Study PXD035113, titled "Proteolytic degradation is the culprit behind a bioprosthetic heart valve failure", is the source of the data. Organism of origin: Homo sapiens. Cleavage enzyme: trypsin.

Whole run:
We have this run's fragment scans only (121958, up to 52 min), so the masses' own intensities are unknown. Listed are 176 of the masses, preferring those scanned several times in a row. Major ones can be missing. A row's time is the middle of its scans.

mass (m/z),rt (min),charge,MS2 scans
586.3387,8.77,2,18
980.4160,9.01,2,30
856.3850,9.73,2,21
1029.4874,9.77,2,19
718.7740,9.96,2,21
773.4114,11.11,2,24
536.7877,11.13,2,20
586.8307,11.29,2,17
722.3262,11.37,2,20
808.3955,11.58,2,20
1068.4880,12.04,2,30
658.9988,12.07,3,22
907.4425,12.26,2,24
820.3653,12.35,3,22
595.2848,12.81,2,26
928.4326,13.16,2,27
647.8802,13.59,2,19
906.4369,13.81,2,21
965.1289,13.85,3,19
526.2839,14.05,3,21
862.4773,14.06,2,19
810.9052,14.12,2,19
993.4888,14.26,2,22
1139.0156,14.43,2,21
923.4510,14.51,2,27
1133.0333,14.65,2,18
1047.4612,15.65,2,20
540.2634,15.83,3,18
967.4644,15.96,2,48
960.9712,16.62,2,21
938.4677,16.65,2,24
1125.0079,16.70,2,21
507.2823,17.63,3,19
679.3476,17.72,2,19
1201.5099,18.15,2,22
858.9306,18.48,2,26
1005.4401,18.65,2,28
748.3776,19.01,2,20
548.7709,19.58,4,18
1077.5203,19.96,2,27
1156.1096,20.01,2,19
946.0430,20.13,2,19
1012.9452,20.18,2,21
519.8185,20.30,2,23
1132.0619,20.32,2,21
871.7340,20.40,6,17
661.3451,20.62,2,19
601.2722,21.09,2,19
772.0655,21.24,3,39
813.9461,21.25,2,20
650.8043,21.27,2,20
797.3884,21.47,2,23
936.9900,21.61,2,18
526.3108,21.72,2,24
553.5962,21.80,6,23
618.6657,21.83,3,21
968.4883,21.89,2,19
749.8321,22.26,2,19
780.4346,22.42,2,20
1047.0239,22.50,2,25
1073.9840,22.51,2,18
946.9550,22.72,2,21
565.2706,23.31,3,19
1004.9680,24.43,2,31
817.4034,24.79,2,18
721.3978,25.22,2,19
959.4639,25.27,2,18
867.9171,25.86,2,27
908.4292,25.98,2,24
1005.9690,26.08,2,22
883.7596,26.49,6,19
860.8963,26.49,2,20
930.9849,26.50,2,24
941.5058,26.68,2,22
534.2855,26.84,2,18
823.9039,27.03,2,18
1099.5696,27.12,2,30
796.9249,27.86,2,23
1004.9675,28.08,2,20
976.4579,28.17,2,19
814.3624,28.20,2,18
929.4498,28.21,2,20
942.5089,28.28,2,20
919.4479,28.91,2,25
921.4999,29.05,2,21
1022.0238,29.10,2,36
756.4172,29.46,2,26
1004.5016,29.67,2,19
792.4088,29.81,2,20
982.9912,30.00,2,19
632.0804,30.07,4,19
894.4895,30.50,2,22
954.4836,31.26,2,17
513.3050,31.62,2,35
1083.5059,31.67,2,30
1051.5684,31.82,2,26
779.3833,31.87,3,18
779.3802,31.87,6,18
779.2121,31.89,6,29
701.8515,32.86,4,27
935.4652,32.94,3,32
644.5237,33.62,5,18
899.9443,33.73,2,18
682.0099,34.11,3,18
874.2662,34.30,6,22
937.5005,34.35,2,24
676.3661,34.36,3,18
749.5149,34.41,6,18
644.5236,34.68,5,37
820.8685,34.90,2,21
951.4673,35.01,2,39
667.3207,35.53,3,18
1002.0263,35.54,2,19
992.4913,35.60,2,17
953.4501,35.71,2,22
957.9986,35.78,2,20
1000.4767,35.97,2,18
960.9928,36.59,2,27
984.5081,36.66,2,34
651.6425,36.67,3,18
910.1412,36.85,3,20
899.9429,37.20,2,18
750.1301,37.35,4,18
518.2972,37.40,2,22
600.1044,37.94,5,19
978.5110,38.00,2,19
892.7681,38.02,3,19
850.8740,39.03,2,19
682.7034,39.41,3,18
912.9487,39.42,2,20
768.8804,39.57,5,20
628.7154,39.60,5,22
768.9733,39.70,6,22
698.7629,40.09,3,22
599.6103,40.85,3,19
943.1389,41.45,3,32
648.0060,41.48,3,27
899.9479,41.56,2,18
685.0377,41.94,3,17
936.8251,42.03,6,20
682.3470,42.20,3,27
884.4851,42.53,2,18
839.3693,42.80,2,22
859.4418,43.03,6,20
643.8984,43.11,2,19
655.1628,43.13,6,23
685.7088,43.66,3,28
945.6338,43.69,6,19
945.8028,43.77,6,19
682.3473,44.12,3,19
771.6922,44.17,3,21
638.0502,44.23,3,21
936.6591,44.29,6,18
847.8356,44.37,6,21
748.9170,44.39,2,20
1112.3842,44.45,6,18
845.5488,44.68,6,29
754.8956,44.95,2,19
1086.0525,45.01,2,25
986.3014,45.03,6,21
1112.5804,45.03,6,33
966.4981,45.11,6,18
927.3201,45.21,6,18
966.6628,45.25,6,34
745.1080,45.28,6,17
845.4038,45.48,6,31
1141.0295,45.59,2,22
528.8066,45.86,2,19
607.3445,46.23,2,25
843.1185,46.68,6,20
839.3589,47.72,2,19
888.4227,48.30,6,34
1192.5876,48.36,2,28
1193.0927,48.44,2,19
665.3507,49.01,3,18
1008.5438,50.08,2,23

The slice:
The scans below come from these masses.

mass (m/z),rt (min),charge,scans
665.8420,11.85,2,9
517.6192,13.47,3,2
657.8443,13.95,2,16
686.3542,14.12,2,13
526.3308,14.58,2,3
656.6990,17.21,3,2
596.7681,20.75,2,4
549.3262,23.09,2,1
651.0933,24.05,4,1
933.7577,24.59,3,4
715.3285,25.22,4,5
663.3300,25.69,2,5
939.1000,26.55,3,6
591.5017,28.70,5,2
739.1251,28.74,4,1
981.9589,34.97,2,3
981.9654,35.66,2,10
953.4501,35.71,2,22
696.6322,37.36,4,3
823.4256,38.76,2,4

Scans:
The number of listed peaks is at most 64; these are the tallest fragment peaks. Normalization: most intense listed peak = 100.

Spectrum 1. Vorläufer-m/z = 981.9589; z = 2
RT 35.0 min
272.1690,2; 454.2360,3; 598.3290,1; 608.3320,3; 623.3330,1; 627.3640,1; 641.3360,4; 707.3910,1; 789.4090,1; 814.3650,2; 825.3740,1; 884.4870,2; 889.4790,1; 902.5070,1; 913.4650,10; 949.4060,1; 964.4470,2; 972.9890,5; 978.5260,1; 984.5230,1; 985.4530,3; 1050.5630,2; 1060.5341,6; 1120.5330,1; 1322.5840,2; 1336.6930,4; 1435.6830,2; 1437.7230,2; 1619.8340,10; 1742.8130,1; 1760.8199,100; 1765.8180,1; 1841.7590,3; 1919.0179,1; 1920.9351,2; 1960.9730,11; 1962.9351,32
Explained peaks: 454.2360 (y3 +YSK[Carbamidomethyl]) | 1120.5330 (y9) | 1322.5840 (y11 +DS) | 1435.6830 (y12 +L) | 1760.8199 (y15 +PPM) | 641.3360 (b6) | 1742.8130 (y15-H2O) | 623.3330 (b6-H2O) | 825.3740 (b8-H2O)
Call: TTPPMLDSDGSFFLYSK[Carbamidomethyl]
Reliability: outside chance, 20%
Alternative assignments: TTPPMLDSD[Carbamidomethyl]GSFFLYSK, outside chance, 15%

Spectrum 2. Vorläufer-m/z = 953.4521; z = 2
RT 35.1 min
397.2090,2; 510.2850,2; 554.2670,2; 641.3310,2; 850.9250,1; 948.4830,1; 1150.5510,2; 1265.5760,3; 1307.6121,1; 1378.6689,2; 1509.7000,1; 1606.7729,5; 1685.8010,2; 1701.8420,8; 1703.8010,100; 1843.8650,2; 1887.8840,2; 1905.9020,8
Explained peaks: 510.2850 (y4) | 948.4830 (y8) | 1150.5510 (y10 +SD) | 1265.5760 (y11 +D) | 1378.6689 (y12 +L) | 1606.7729 (y14 +PM) | 1703.8010 (y15 +P) | 397.2090 (b4) | 641.3310 (b6 +ML) | 1509.7000 (b14) | 1685.8010 (y15-H2O) | 1905.9020 (precursor) | 554.2670 (internal-PPMLD)
Call: TTPPMLDSDGSFFLYSK
Reliability: secure, 99%
Alternative assignments: -

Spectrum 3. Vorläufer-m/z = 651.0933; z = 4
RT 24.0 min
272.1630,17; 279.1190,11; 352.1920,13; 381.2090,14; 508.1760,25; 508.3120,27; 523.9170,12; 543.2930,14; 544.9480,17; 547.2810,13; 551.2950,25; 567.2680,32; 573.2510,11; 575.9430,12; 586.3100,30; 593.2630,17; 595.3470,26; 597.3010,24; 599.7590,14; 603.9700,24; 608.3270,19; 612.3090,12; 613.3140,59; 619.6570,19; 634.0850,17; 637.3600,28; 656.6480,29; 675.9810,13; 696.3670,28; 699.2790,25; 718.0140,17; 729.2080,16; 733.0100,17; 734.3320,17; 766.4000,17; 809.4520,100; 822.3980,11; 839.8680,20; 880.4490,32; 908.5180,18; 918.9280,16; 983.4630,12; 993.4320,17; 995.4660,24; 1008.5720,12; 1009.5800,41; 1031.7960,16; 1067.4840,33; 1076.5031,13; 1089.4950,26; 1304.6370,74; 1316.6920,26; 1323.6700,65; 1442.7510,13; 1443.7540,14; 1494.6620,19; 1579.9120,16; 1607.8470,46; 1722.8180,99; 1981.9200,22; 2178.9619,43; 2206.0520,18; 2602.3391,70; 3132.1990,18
Explained peaks: -
Call: no confident match

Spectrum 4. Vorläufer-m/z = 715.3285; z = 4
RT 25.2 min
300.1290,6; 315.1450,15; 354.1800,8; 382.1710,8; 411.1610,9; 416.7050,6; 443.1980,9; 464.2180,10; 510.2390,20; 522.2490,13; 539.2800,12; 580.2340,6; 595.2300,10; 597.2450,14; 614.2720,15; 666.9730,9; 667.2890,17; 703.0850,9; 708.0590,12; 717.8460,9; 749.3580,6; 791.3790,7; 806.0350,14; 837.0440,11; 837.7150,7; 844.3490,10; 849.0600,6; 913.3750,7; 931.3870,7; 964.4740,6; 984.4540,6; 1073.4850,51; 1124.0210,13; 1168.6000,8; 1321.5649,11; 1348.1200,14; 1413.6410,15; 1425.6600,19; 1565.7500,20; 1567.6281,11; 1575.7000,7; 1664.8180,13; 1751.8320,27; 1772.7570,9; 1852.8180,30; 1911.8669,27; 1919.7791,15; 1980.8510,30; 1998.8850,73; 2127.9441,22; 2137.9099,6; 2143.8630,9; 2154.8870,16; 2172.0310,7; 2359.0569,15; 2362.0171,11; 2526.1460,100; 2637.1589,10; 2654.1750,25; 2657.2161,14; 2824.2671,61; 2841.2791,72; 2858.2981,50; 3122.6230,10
Explained peaks: 539.2800 (y4) | 984.4540 (y7 +H[Carbamidomethyl]NH) | 1168.6000 (y9 +AL) | 717.8460 (y11++ +HE) | 1565.7500 (y12 +M) | 1664.8180 (y13 +V) | 1751.8320 (y14 +S) | 1911.8669 (y15 +C[Carbamidomethyl]) | 1998.8850 (y16 +S) | 666.9730 (y16+++) | 1073.4850 (y17++ +F) | 2359.0569 (y19 +NV) | 806.0350 (y20+++ +G) | 315.1450 (b2 +WQ) | 443.1980 (b3 +Q) | 614.2720 (b5 +GN) | 522.2490 (y4-NH3) | 1980.8510 (y16-H2O) | 2127.9441 (y17-H2O) | 2526.1460 (y21-H2O) | 2654.1750 (y22-H2O) | 597.2450 (b5-NH3) | 2858.2981 (precursor) | 300.1290 (internal-QGN)
Call: WQQGNVFSC[Carbamidomethyl]SVMHEALH[Carbamidomethyl]NHYTQK
Reliability: outside chance, 35%
Alternative assignments: WQQGNVFSC[Carbamidomethyl]SVMHEALHNH[Carbamidomethyl]YTQK, outside chance, 35%

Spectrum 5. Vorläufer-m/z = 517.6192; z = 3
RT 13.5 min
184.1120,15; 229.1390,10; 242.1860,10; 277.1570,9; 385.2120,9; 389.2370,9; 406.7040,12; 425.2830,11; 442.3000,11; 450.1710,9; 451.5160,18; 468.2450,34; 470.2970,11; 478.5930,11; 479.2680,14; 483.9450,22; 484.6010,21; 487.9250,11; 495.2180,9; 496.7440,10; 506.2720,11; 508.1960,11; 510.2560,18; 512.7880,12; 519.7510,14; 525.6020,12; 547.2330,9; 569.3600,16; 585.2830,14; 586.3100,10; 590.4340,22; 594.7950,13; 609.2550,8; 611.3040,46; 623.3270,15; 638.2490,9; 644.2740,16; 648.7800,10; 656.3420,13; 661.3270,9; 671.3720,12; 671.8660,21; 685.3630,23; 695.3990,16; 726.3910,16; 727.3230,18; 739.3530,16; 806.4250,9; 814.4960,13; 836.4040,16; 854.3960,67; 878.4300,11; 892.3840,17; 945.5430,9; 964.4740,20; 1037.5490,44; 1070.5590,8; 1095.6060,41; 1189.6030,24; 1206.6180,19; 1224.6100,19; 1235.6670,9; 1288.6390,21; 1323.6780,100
Explained peaks: 510.2560 (y4) | 611.3040 (y5 +T) | 854.3960 (y8 +N[Deamidated]GA) | 1224.6100 (y11 +ELK) | 1323.6780 (y12 +V) | 726.3910 (y13++ +K) | 569.3600 (b5) | 964.4740 (y9-H2O) | 512.7880 (b10-NH3++) | 470.2970 (internal-KVEL)
Call: VKVELKN[Deamidated]GATYEAK
Reliability: secure, 99%
Alternative assignments: -

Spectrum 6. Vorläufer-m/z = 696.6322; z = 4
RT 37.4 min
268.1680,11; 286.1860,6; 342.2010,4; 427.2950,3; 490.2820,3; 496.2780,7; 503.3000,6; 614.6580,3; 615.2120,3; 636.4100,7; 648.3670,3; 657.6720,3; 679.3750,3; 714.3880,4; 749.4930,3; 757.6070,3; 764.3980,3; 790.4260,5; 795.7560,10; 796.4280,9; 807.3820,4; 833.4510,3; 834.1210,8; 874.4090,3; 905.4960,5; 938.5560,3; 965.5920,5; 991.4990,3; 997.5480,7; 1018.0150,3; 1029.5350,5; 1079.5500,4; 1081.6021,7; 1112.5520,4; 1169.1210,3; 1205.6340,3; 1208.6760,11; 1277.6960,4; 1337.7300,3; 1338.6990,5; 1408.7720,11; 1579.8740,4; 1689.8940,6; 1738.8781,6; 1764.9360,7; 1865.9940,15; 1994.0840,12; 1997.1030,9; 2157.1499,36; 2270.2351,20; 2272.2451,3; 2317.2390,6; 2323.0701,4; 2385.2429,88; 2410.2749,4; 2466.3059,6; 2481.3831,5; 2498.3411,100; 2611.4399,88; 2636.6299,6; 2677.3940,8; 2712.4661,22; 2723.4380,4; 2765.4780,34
Explained peaks: 636.4100 (y5) | 749.4930 (y6 +I) | 1208.6760 (y10) | 1337.7300 (y11 +E) | 1408.7720 (y12 +A) | 1764.9360 (y16) | 1865.9940 (y17 +T) | 1994.0840 (y18 +K) | 997.5480 (y18++) | 2157.1499 (y19 +Y) | 2270.2351 (y20 +I) | 2385.2429 (y21 +D) | 795.7560 (y21+++) | 2498.3411 (y22 +L) | 833.4510 (y22+++) | 2611.4399 (y23 +L) | 2712.4661 (y24 +T) | 790.4260 (b7) | 1205.6340 (b11) | 1018.0150 (b19++) | 1689.8940 (y15-H2O) | 268.1680 (b3-H2O) | 496.2780 (b5-H2O) | 679.3750 (b13-H2O++) | 342.2010 (internal-LLD)
Call: ATLLDIYKTGEAVAEKDSEITFIKK
Reliability: secure, 99%
Alternative assignments: -

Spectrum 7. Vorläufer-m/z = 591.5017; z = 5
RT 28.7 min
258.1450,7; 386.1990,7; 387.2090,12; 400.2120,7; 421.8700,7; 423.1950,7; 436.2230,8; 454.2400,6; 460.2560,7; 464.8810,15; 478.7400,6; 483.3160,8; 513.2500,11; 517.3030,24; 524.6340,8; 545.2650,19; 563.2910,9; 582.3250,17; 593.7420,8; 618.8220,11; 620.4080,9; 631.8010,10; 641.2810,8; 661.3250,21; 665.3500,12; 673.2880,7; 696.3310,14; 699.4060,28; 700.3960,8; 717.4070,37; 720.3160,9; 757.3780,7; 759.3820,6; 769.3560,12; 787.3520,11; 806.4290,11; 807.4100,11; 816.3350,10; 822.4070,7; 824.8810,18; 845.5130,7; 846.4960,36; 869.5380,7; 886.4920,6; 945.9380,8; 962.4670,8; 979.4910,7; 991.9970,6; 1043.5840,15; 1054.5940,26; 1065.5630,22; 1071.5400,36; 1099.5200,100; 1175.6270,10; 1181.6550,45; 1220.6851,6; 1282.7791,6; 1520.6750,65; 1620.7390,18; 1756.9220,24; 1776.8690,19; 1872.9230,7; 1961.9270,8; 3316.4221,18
Explained peaks: 517.3030 (y4) | 717.4070 (y6 +SI) | 845.5130 (y7 +K) | 962.4670 (b8) | 1099.5200 (b9 +H) | 631.8010 (b10++ +Y) | 696.3310 (b11++ +E) | 1520.6750 (b12 +E) | 824.8810 (b13++ +Q) | 945.9380 (b15++ +IE) | 1961.9270 (b16 +A) | 258.1450 (y2-H2O) | 386.1990 (y3-H2O) | 699.4060 (y6-H2O) | 700.3960 (y6-NH3) | 1175.6270 (y10-NH3) | 1071.5400 (a9)
Call: GEKNFRTEHYEEQIEAFKSIIQEK
Reliability: probable, 90%
Alternative assignments: -

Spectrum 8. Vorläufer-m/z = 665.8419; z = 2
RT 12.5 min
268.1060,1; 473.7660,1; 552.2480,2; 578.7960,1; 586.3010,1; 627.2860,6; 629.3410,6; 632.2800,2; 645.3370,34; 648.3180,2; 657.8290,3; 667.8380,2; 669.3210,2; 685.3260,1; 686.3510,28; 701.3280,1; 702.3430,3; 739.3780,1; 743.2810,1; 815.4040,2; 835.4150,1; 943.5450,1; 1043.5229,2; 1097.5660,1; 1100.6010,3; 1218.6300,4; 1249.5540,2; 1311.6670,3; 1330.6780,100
Explained peaks: 645.3370 (y5) | 686.3510 (b6) | 1043.5229 (b9 +PPY) | 578.7960 (b10++ +P[Oxidation]) | 669.3210 (b6-NH3) | 1330.6780 (precursor)
Call: RVDTVDPPYP[Oxidation]R
Reliability: outside chance, 35%
Alternative assignments: -

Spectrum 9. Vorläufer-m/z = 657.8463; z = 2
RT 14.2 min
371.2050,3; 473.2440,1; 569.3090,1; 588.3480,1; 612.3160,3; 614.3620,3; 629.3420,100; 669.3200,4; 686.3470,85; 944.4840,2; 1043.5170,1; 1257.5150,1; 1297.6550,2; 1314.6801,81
Explained peaks: 629.3420 (y5) | 944.4840 (y8 +TVD) | 371.2050 (b3 +RVD) | 686.3470 (b6 +TVD) | 1043.5170 (b9 +PPY) | 612.3160 (y5-NH3) | 669.3200 (b6-NH3) | 1314.6801 (precursor)
Call: RVDTVDPPYPR
Reliability: probable, 90%
Alternative assignments: -

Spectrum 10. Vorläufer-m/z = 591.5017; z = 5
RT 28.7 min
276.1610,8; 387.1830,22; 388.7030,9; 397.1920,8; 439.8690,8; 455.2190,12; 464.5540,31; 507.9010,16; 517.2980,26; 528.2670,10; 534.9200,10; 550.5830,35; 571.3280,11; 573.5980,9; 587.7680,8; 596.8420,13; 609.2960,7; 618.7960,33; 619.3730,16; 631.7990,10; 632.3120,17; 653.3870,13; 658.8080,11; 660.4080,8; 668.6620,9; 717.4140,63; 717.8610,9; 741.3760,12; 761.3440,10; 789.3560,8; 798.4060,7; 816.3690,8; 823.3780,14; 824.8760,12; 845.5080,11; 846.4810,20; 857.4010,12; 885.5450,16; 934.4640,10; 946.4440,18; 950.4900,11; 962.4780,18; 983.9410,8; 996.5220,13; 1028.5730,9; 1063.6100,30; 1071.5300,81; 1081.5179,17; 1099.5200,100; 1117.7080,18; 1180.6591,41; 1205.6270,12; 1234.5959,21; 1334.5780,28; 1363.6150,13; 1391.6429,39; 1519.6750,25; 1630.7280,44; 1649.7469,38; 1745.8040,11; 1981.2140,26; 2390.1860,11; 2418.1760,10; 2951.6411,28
The same precursor as scan 7 and at about the same time. Recurring here: scan 7's b8, b9, b10++, b13++, y4, y6 and y7.
Explained peaks: 276.1610 (y2 +EK) | 517.2980 (y4 +IQ) | 717.4140 (y6 +SI) | 845.5080 (y7 +K) | 1063.6100 (y9 +AF) | 596.8420 (y10++ +E) | 653.3870 (y11++ +I) | 996.5220 (y16++) | 741.3760 (y18+++ +TE) | 962.4780 (b8) | 1099.5200 (b9 +H) | 631.7990 (b10++ +Y) | 1391.6429 (b11 +E) | 464.5540 (b11+++) | 824.8760 (b13++ +EQ) | 387.1830 (y3-NH3) | 1081.5179 (b9-H2O) | 1630.7280 (b13-H2O) | 816.3690 (b13-NH3++)
Call: GEKNFRTEHYEEQIEAFKSIIQEK
Reliability: probable, 90%
Alternative assignments: -

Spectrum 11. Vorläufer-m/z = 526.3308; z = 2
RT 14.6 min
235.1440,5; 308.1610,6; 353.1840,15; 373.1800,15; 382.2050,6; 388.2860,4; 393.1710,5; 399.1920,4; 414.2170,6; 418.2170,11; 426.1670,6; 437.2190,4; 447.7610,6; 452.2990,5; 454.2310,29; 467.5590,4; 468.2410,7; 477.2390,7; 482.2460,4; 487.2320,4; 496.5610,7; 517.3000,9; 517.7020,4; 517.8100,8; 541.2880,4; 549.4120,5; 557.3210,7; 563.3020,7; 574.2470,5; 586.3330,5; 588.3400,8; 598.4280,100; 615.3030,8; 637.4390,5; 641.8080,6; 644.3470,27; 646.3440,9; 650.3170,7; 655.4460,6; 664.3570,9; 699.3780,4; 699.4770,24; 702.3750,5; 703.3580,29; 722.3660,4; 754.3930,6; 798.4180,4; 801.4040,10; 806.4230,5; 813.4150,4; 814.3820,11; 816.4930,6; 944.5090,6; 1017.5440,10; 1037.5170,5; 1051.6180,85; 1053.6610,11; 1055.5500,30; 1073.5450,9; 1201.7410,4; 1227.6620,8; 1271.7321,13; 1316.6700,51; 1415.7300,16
Explained peaks: -
Call: unassigned

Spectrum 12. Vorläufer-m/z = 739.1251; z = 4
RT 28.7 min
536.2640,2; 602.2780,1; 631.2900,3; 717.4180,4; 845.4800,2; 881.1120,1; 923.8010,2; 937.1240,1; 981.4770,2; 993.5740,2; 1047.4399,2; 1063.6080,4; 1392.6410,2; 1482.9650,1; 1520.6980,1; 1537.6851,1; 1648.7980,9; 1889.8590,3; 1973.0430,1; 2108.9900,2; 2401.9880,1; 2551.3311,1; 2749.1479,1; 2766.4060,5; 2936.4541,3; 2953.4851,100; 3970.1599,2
Explained peaks: 717.4180 (y6) | 1063.6080 (y9 +AFK) | 1520.6980 (b12) | 2108.9900 (b17) | 2953.4851 (precursor)
Call: GEKNFRTEHYEEQIEAFKSIIQEK
Reliability: uncertain, 60%
Alternative assignments: -

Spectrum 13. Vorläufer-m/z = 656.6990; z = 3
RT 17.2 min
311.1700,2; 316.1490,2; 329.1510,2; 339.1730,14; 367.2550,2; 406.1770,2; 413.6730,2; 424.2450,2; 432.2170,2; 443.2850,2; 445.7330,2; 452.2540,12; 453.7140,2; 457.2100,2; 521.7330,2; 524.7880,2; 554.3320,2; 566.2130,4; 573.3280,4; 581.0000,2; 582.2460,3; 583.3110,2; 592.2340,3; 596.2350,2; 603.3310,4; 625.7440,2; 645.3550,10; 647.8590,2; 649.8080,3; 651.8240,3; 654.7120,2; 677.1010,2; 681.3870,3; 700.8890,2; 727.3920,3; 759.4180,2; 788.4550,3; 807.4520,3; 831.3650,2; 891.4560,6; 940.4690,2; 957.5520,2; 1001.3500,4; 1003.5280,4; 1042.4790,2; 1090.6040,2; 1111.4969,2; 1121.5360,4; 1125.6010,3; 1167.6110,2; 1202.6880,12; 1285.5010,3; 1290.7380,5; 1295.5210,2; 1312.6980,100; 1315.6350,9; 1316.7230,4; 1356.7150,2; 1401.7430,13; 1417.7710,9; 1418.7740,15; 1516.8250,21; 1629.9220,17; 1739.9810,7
Explained peaks: 645.3550 (y11++) | 1418.7740 (y12 +E) | 891.4560 (y15++ +SYL) | 1401.7430 (y12-NH3) | 700.8890 (y12-H2O++)
Call: LASYLEKVRTLEQSNSK with an M+2 precursor
Reliability: uncertain, 45%
Alternative assignments: -

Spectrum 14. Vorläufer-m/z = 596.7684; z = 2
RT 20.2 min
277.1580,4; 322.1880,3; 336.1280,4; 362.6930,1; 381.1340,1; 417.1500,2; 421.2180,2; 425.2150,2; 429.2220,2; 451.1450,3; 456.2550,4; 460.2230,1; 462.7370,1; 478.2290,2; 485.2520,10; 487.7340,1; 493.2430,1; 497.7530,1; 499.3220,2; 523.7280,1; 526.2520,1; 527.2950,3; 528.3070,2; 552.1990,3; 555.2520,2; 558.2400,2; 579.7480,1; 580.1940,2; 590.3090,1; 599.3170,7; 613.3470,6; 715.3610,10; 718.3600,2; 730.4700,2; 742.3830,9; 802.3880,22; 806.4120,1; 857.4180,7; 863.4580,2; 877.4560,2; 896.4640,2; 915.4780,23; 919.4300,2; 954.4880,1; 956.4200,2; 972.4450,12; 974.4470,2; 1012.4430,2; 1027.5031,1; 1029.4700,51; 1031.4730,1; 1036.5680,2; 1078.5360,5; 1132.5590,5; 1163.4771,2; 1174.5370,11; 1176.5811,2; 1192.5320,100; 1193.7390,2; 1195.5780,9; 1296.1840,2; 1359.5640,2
Explained peaks: 322.1880 (y2 +FR) | 485.2520 (y3 +Y) | 613.3470 (y4 +K) | 742.3830 (y5 +E) | 857.4180 (y6 +D) | 972.4450 (y7 +D) | 1029.4700 (y8 +G) | 451.1450 (b4) | 580.1940 (b5 +E) | 362.6930 (y5-H2O++) | 1012.4430 (y8-NH3) | 552.1990 (a5) | 1192.5320 (precursor)
Call: YGDDEKYFR
Reliability: secure, 99%
Alternative assignments: -

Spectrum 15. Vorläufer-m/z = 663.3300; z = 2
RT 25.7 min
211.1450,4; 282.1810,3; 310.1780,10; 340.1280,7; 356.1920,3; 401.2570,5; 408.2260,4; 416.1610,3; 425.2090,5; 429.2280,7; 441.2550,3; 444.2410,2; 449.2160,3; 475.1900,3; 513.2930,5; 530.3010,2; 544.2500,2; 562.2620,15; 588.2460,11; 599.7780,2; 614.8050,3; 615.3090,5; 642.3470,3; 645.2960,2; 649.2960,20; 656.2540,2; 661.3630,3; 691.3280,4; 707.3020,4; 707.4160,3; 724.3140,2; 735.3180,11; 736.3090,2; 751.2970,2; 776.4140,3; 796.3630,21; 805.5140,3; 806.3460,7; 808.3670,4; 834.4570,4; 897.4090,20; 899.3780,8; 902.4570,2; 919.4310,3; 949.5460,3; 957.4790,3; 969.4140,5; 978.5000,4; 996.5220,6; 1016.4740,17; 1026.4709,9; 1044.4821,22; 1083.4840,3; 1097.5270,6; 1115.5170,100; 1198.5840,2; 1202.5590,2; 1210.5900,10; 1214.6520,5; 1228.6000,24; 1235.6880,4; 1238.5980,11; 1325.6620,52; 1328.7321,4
Explained peaks: 310.1780 (y2 +YK) | 425.2090 (y3 +D) | 562.2620 (y4 +H) | 649.2960 (y5 +S) | 796.3630 (y6 +F) | 897.4090 (y7 +T) | 449.2160 (y7++) | 1044.4821 (y8 +F) | 1115.5170 (y9 +A) | 1228.6000 (y10 +L) | 614.8050 (y10++) | 211.1450 (b2 +PL) | 282.1810 (b3 +A) | 530.3010 (b5 +FT) | 1016.4740 (b9) | 544.2500 (y4-H2O) | 1026.4709 (y8-H2O) | 1210.5900 (y10-H2O) | 1325.6620 (precursor) | 340.1280 (internal-SHD)
Call: PLAFTFSHDYK
Reliability: secure, 99%
Alternative assignments: -

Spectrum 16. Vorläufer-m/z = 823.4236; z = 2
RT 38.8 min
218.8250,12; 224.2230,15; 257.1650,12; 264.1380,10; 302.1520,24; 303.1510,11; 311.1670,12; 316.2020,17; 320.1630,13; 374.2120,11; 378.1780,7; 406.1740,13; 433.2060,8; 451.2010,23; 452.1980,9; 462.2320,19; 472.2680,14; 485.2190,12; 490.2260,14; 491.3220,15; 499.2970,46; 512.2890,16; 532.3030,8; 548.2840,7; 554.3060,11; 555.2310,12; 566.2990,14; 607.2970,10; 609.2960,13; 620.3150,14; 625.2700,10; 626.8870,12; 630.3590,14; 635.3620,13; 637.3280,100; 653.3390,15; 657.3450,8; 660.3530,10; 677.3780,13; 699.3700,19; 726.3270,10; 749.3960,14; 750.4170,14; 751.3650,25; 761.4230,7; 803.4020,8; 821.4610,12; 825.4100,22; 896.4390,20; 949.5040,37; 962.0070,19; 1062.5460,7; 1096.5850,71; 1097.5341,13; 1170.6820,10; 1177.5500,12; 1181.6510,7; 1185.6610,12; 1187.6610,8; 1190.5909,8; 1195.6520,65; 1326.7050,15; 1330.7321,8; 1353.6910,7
Explained peaks: 566.2990 (y4) | 637.3280 (y5 +A) | 750.4170 (y6 +L) | 821.4610 (y7 +A) | 949.5040 (y8 +Q) | 1096.5850 (y9 +F) | 1195.6520 (y10 +V) | 1326.7050 (y11 +M) | 320.1630 (b3 +ATF) | 451.2010 (b4 +M) | 825.4100 (b7 +VFQ) | 896.4390 (b8 +A) | 548.2840 (y4-H2O) | 620.3150 (y5-NH3) | 302.1520 (b3-H2O) | 1062.5460 (b10-H2O) | 1190.5909 (b11-H2O) | 1353.6910 (b12-H2O)
Call: ATFMVFQALAQYQK
Reliability: secure, 99%
Alternative assignments: -

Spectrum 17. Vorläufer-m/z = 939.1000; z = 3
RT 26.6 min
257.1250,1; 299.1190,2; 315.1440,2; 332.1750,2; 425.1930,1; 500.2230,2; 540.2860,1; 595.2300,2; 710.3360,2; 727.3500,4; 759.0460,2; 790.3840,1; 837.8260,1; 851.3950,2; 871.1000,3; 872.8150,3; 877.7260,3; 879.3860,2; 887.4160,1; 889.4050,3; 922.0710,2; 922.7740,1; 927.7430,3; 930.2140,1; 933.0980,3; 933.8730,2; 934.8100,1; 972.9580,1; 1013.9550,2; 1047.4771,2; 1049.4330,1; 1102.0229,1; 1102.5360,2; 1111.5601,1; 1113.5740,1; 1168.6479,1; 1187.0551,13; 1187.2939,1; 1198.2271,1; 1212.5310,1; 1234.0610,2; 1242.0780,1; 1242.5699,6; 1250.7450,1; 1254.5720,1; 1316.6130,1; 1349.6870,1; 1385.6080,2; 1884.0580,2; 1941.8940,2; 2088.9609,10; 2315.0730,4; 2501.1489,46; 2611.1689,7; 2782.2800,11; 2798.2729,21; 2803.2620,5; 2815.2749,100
Explained peaks: -
Call: no confident match

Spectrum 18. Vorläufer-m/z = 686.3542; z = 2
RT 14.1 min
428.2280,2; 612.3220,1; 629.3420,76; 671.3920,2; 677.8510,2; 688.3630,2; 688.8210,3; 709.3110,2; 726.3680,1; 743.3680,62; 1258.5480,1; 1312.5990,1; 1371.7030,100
Explained peaks: 629.3420 (y5) | 428.2280 (b3 +[Carbamidomethyl]-RVD) | 743.3680 (b6 +TVD) | 612.3220 (y5-NH3) | 726.3680 (y6-H2O) | 677.8510 (precursor-NH3++) | 1371.7030 (precursor)
Call: [Carbamidomethyl]-RVDTVDPPYPR
Reliability: outside chance, 25%
Alternative assignments: RVD[Carbamidomethyl]TVDPPYPR, outside chance, 15%

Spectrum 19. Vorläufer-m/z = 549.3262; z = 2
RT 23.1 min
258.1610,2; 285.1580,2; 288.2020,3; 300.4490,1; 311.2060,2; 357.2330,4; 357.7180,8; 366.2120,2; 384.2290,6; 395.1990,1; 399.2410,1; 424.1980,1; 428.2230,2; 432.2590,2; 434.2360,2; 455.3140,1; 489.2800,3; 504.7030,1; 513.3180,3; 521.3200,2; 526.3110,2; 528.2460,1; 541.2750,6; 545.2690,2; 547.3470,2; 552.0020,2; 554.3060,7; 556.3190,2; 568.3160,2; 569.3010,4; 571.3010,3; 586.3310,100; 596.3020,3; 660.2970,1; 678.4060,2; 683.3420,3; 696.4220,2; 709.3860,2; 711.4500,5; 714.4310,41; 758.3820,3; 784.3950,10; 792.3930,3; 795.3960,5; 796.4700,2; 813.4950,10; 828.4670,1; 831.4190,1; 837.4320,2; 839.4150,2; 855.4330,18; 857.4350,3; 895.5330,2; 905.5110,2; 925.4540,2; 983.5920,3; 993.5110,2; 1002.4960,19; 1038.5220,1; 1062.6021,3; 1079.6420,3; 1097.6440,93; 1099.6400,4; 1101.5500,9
Explained peaks: 288.2020 (y2 +LR) | 432.2590 (y4 +GS) | 489.2800 (y5 +G) | 586.3310 (y6 +P) | 714.4310 (y7 +K) | 357.7180 (y7++) | 813.4950 (y8 +V) | 983.5920 (y10 +GL) | 285.1580 (b4) | 384.2290 (b5 +V) | 568.3160 (y6-H2O) | 569.3010 (y6-NH3) | 696.4220 (y7-H2O) | 796.4700 (y8-NH3) | 366.2120 (b5-H2O) | 905.5110 (b11-H2O) | 1097.6440 (precursor)
Call: GGGLVKPGGSLR
Reliability: secure, 99%
Alternative assignments: -

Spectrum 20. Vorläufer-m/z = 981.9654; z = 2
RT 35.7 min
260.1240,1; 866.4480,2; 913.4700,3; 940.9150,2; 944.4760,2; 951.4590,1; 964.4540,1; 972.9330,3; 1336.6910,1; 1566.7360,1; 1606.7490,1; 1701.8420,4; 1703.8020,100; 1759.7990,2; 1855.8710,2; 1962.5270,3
Explained peaks: 1606.7490 (y14) | 1703.8020 (y15 +P) | 260.1240 (b2 +[Carbamidomethyl]-TT) | 1566.7360 (b14)
Call: [Carbamidomethyl]-TTPPMLDSDGSFFLYSK
Reliability: outside chance, 35%
Alternative assignments: -

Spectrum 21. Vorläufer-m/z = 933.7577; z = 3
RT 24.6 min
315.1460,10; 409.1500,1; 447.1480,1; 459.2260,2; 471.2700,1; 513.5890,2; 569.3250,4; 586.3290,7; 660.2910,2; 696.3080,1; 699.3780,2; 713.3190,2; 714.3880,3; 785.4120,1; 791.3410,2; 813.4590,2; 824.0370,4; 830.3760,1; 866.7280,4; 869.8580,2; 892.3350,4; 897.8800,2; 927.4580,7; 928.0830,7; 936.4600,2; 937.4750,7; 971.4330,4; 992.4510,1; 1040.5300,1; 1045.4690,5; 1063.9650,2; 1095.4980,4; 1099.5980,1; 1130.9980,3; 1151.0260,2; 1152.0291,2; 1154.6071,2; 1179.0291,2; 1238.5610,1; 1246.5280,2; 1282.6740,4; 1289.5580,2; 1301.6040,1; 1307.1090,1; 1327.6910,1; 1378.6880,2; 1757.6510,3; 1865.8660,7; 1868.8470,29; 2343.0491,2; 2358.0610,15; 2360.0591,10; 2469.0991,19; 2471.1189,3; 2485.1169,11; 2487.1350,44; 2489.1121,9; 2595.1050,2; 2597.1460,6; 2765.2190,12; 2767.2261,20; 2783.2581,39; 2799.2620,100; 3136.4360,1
Explained peaks: 927.4580 (y7) | 1040.5300 (y8 +L) | 1179.0291 (y20++) | 2485.1169 (y21 +Q) | 1307.1090 (y22++ +Q) | 315.1460 (b2 +WQ) | 1130.9980 (b19++) | 696.3080 (b6-NH3) | 2360.0591 (b20-CH4SO) | 928.0830 (precursor-NH3+++) | 2799.2620 (precursor)
Call: WQQGNVFS[Dehydrated]C[Carbamidomethyl]SVM[Oxidation]HEALHNHYTQK
Reliability: outside chance, 15%
Alternative assignments: WQQGNVFSC[Carbamidomethyl]S[Dehydrated]VM[Oxidation]HEALHNHYTQK, outside chance, 15%; WQQGNVFSC[Carbamidomethyl]SVM[Oxidation]HE[Dehydrated]ALHNHYTQK, outside chance, 5%

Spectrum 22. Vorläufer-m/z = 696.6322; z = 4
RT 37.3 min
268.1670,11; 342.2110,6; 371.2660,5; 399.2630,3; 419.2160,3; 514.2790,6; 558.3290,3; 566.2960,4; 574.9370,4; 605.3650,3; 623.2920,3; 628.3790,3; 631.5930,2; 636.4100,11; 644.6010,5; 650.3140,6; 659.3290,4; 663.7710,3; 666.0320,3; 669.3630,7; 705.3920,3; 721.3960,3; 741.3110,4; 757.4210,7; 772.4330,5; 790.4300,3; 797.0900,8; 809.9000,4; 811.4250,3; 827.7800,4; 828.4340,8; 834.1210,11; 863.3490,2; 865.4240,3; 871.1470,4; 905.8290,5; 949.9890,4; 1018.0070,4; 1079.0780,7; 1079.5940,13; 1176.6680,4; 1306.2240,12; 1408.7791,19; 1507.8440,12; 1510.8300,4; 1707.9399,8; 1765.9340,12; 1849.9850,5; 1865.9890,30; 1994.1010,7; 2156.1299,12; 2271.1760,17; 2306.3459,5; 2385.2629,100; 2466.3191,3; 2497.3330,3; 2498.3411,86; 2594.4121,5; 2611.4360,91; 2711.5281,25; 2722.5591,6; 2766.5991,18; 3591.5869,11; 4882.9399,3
Same precursor as scan 6 and at about the same time. Shared peaks include that scan's b19++, y5, y12, y17, y18, y21, y22 and y23.
Explained peaks: 636.4100 (y5) | 669.3630 (y11++) | 1408.7791 (y12 +A) | 1507.8440 (y13 +V) | 1707.9399 (y15 +EA) | 1865.9890 (y17 +TG) | 1994.1010 (y18 +K) | 1079.0780 (y19++ +Y) | 757.4210 (y20+++ +I) | 2385.2629 (y21 +D) | 2498.3411 (y22 +L) | 2611.4360 (y23 +L) | 1306.2240 (y23++) | 871.1470 (y23+++) | 399.2630 (b4) | 514.2790 (b5 +D) | 790.4300 (b7 +IY) | 1018.0070 (b19++) | 371.2660 (y3-NH3) | 2594.4121 (y23-NH3) | 268.1670 (b3-H2O) | 772.4330 (b7-H2O)
Call: ATLLDIYKTGEAVAEKDSEITFIKK
Reliability: secure, 99%
Alternative assignments: -

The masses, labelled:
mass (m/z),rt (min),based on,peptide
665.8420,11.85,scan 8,RVDTVDPPYP[Oxidation]R (only a guess)
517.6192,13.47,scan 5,VKVELKN[Deamidated]GATYEAK
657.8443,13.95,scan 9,RVDTVDPPYPR
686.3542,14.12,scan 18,[Carbamidomethyl]-RVDTVDPPYPR (only a guess)
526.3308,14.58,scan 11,no label
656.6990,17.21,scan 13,LASYLEKVRTLEQSNSK with an M+2 precursor (only a guess)
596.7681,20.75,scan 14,YGDDEKYFR
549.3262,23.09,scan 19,GGGLVKPGGSLR
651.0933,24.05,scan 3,no label
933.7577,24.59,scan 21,WQQGNVFS[Dehydrated]C[Carbamidomethyl]SVM[Oxidation]HEALHNHYTQK (only a guess)
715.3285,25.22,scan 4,WQQGNVFSC[Carbamidomethyl]SVMHEALH[Carbamidomethyl]NHYTQK (only a guess)
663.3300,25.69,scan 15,PLAFTFSHDYK
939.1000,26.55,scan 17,no label
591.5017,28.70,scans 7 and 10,GEKNFRTEHYEEQIEAFKSIIQEK
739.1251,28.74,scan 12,GEKNFRTEHYEEQIEAFKSIIQEK (uncertain)
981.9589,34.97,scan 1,TTPPMLDSDGSFFLYSK[Carbamidomethyl] (only a guess)
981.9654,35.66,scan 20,[Carbamidomethyl]-TTPPMLDSDGSFFLYSK (only a guess)
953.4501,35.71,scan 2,TTPPMLDSDGSFFLYSK
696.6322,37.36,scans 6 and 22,ATLLDIYKTGEAVAEKDSEITFIKK
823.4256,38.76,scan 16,ATFMVFQALAQYQK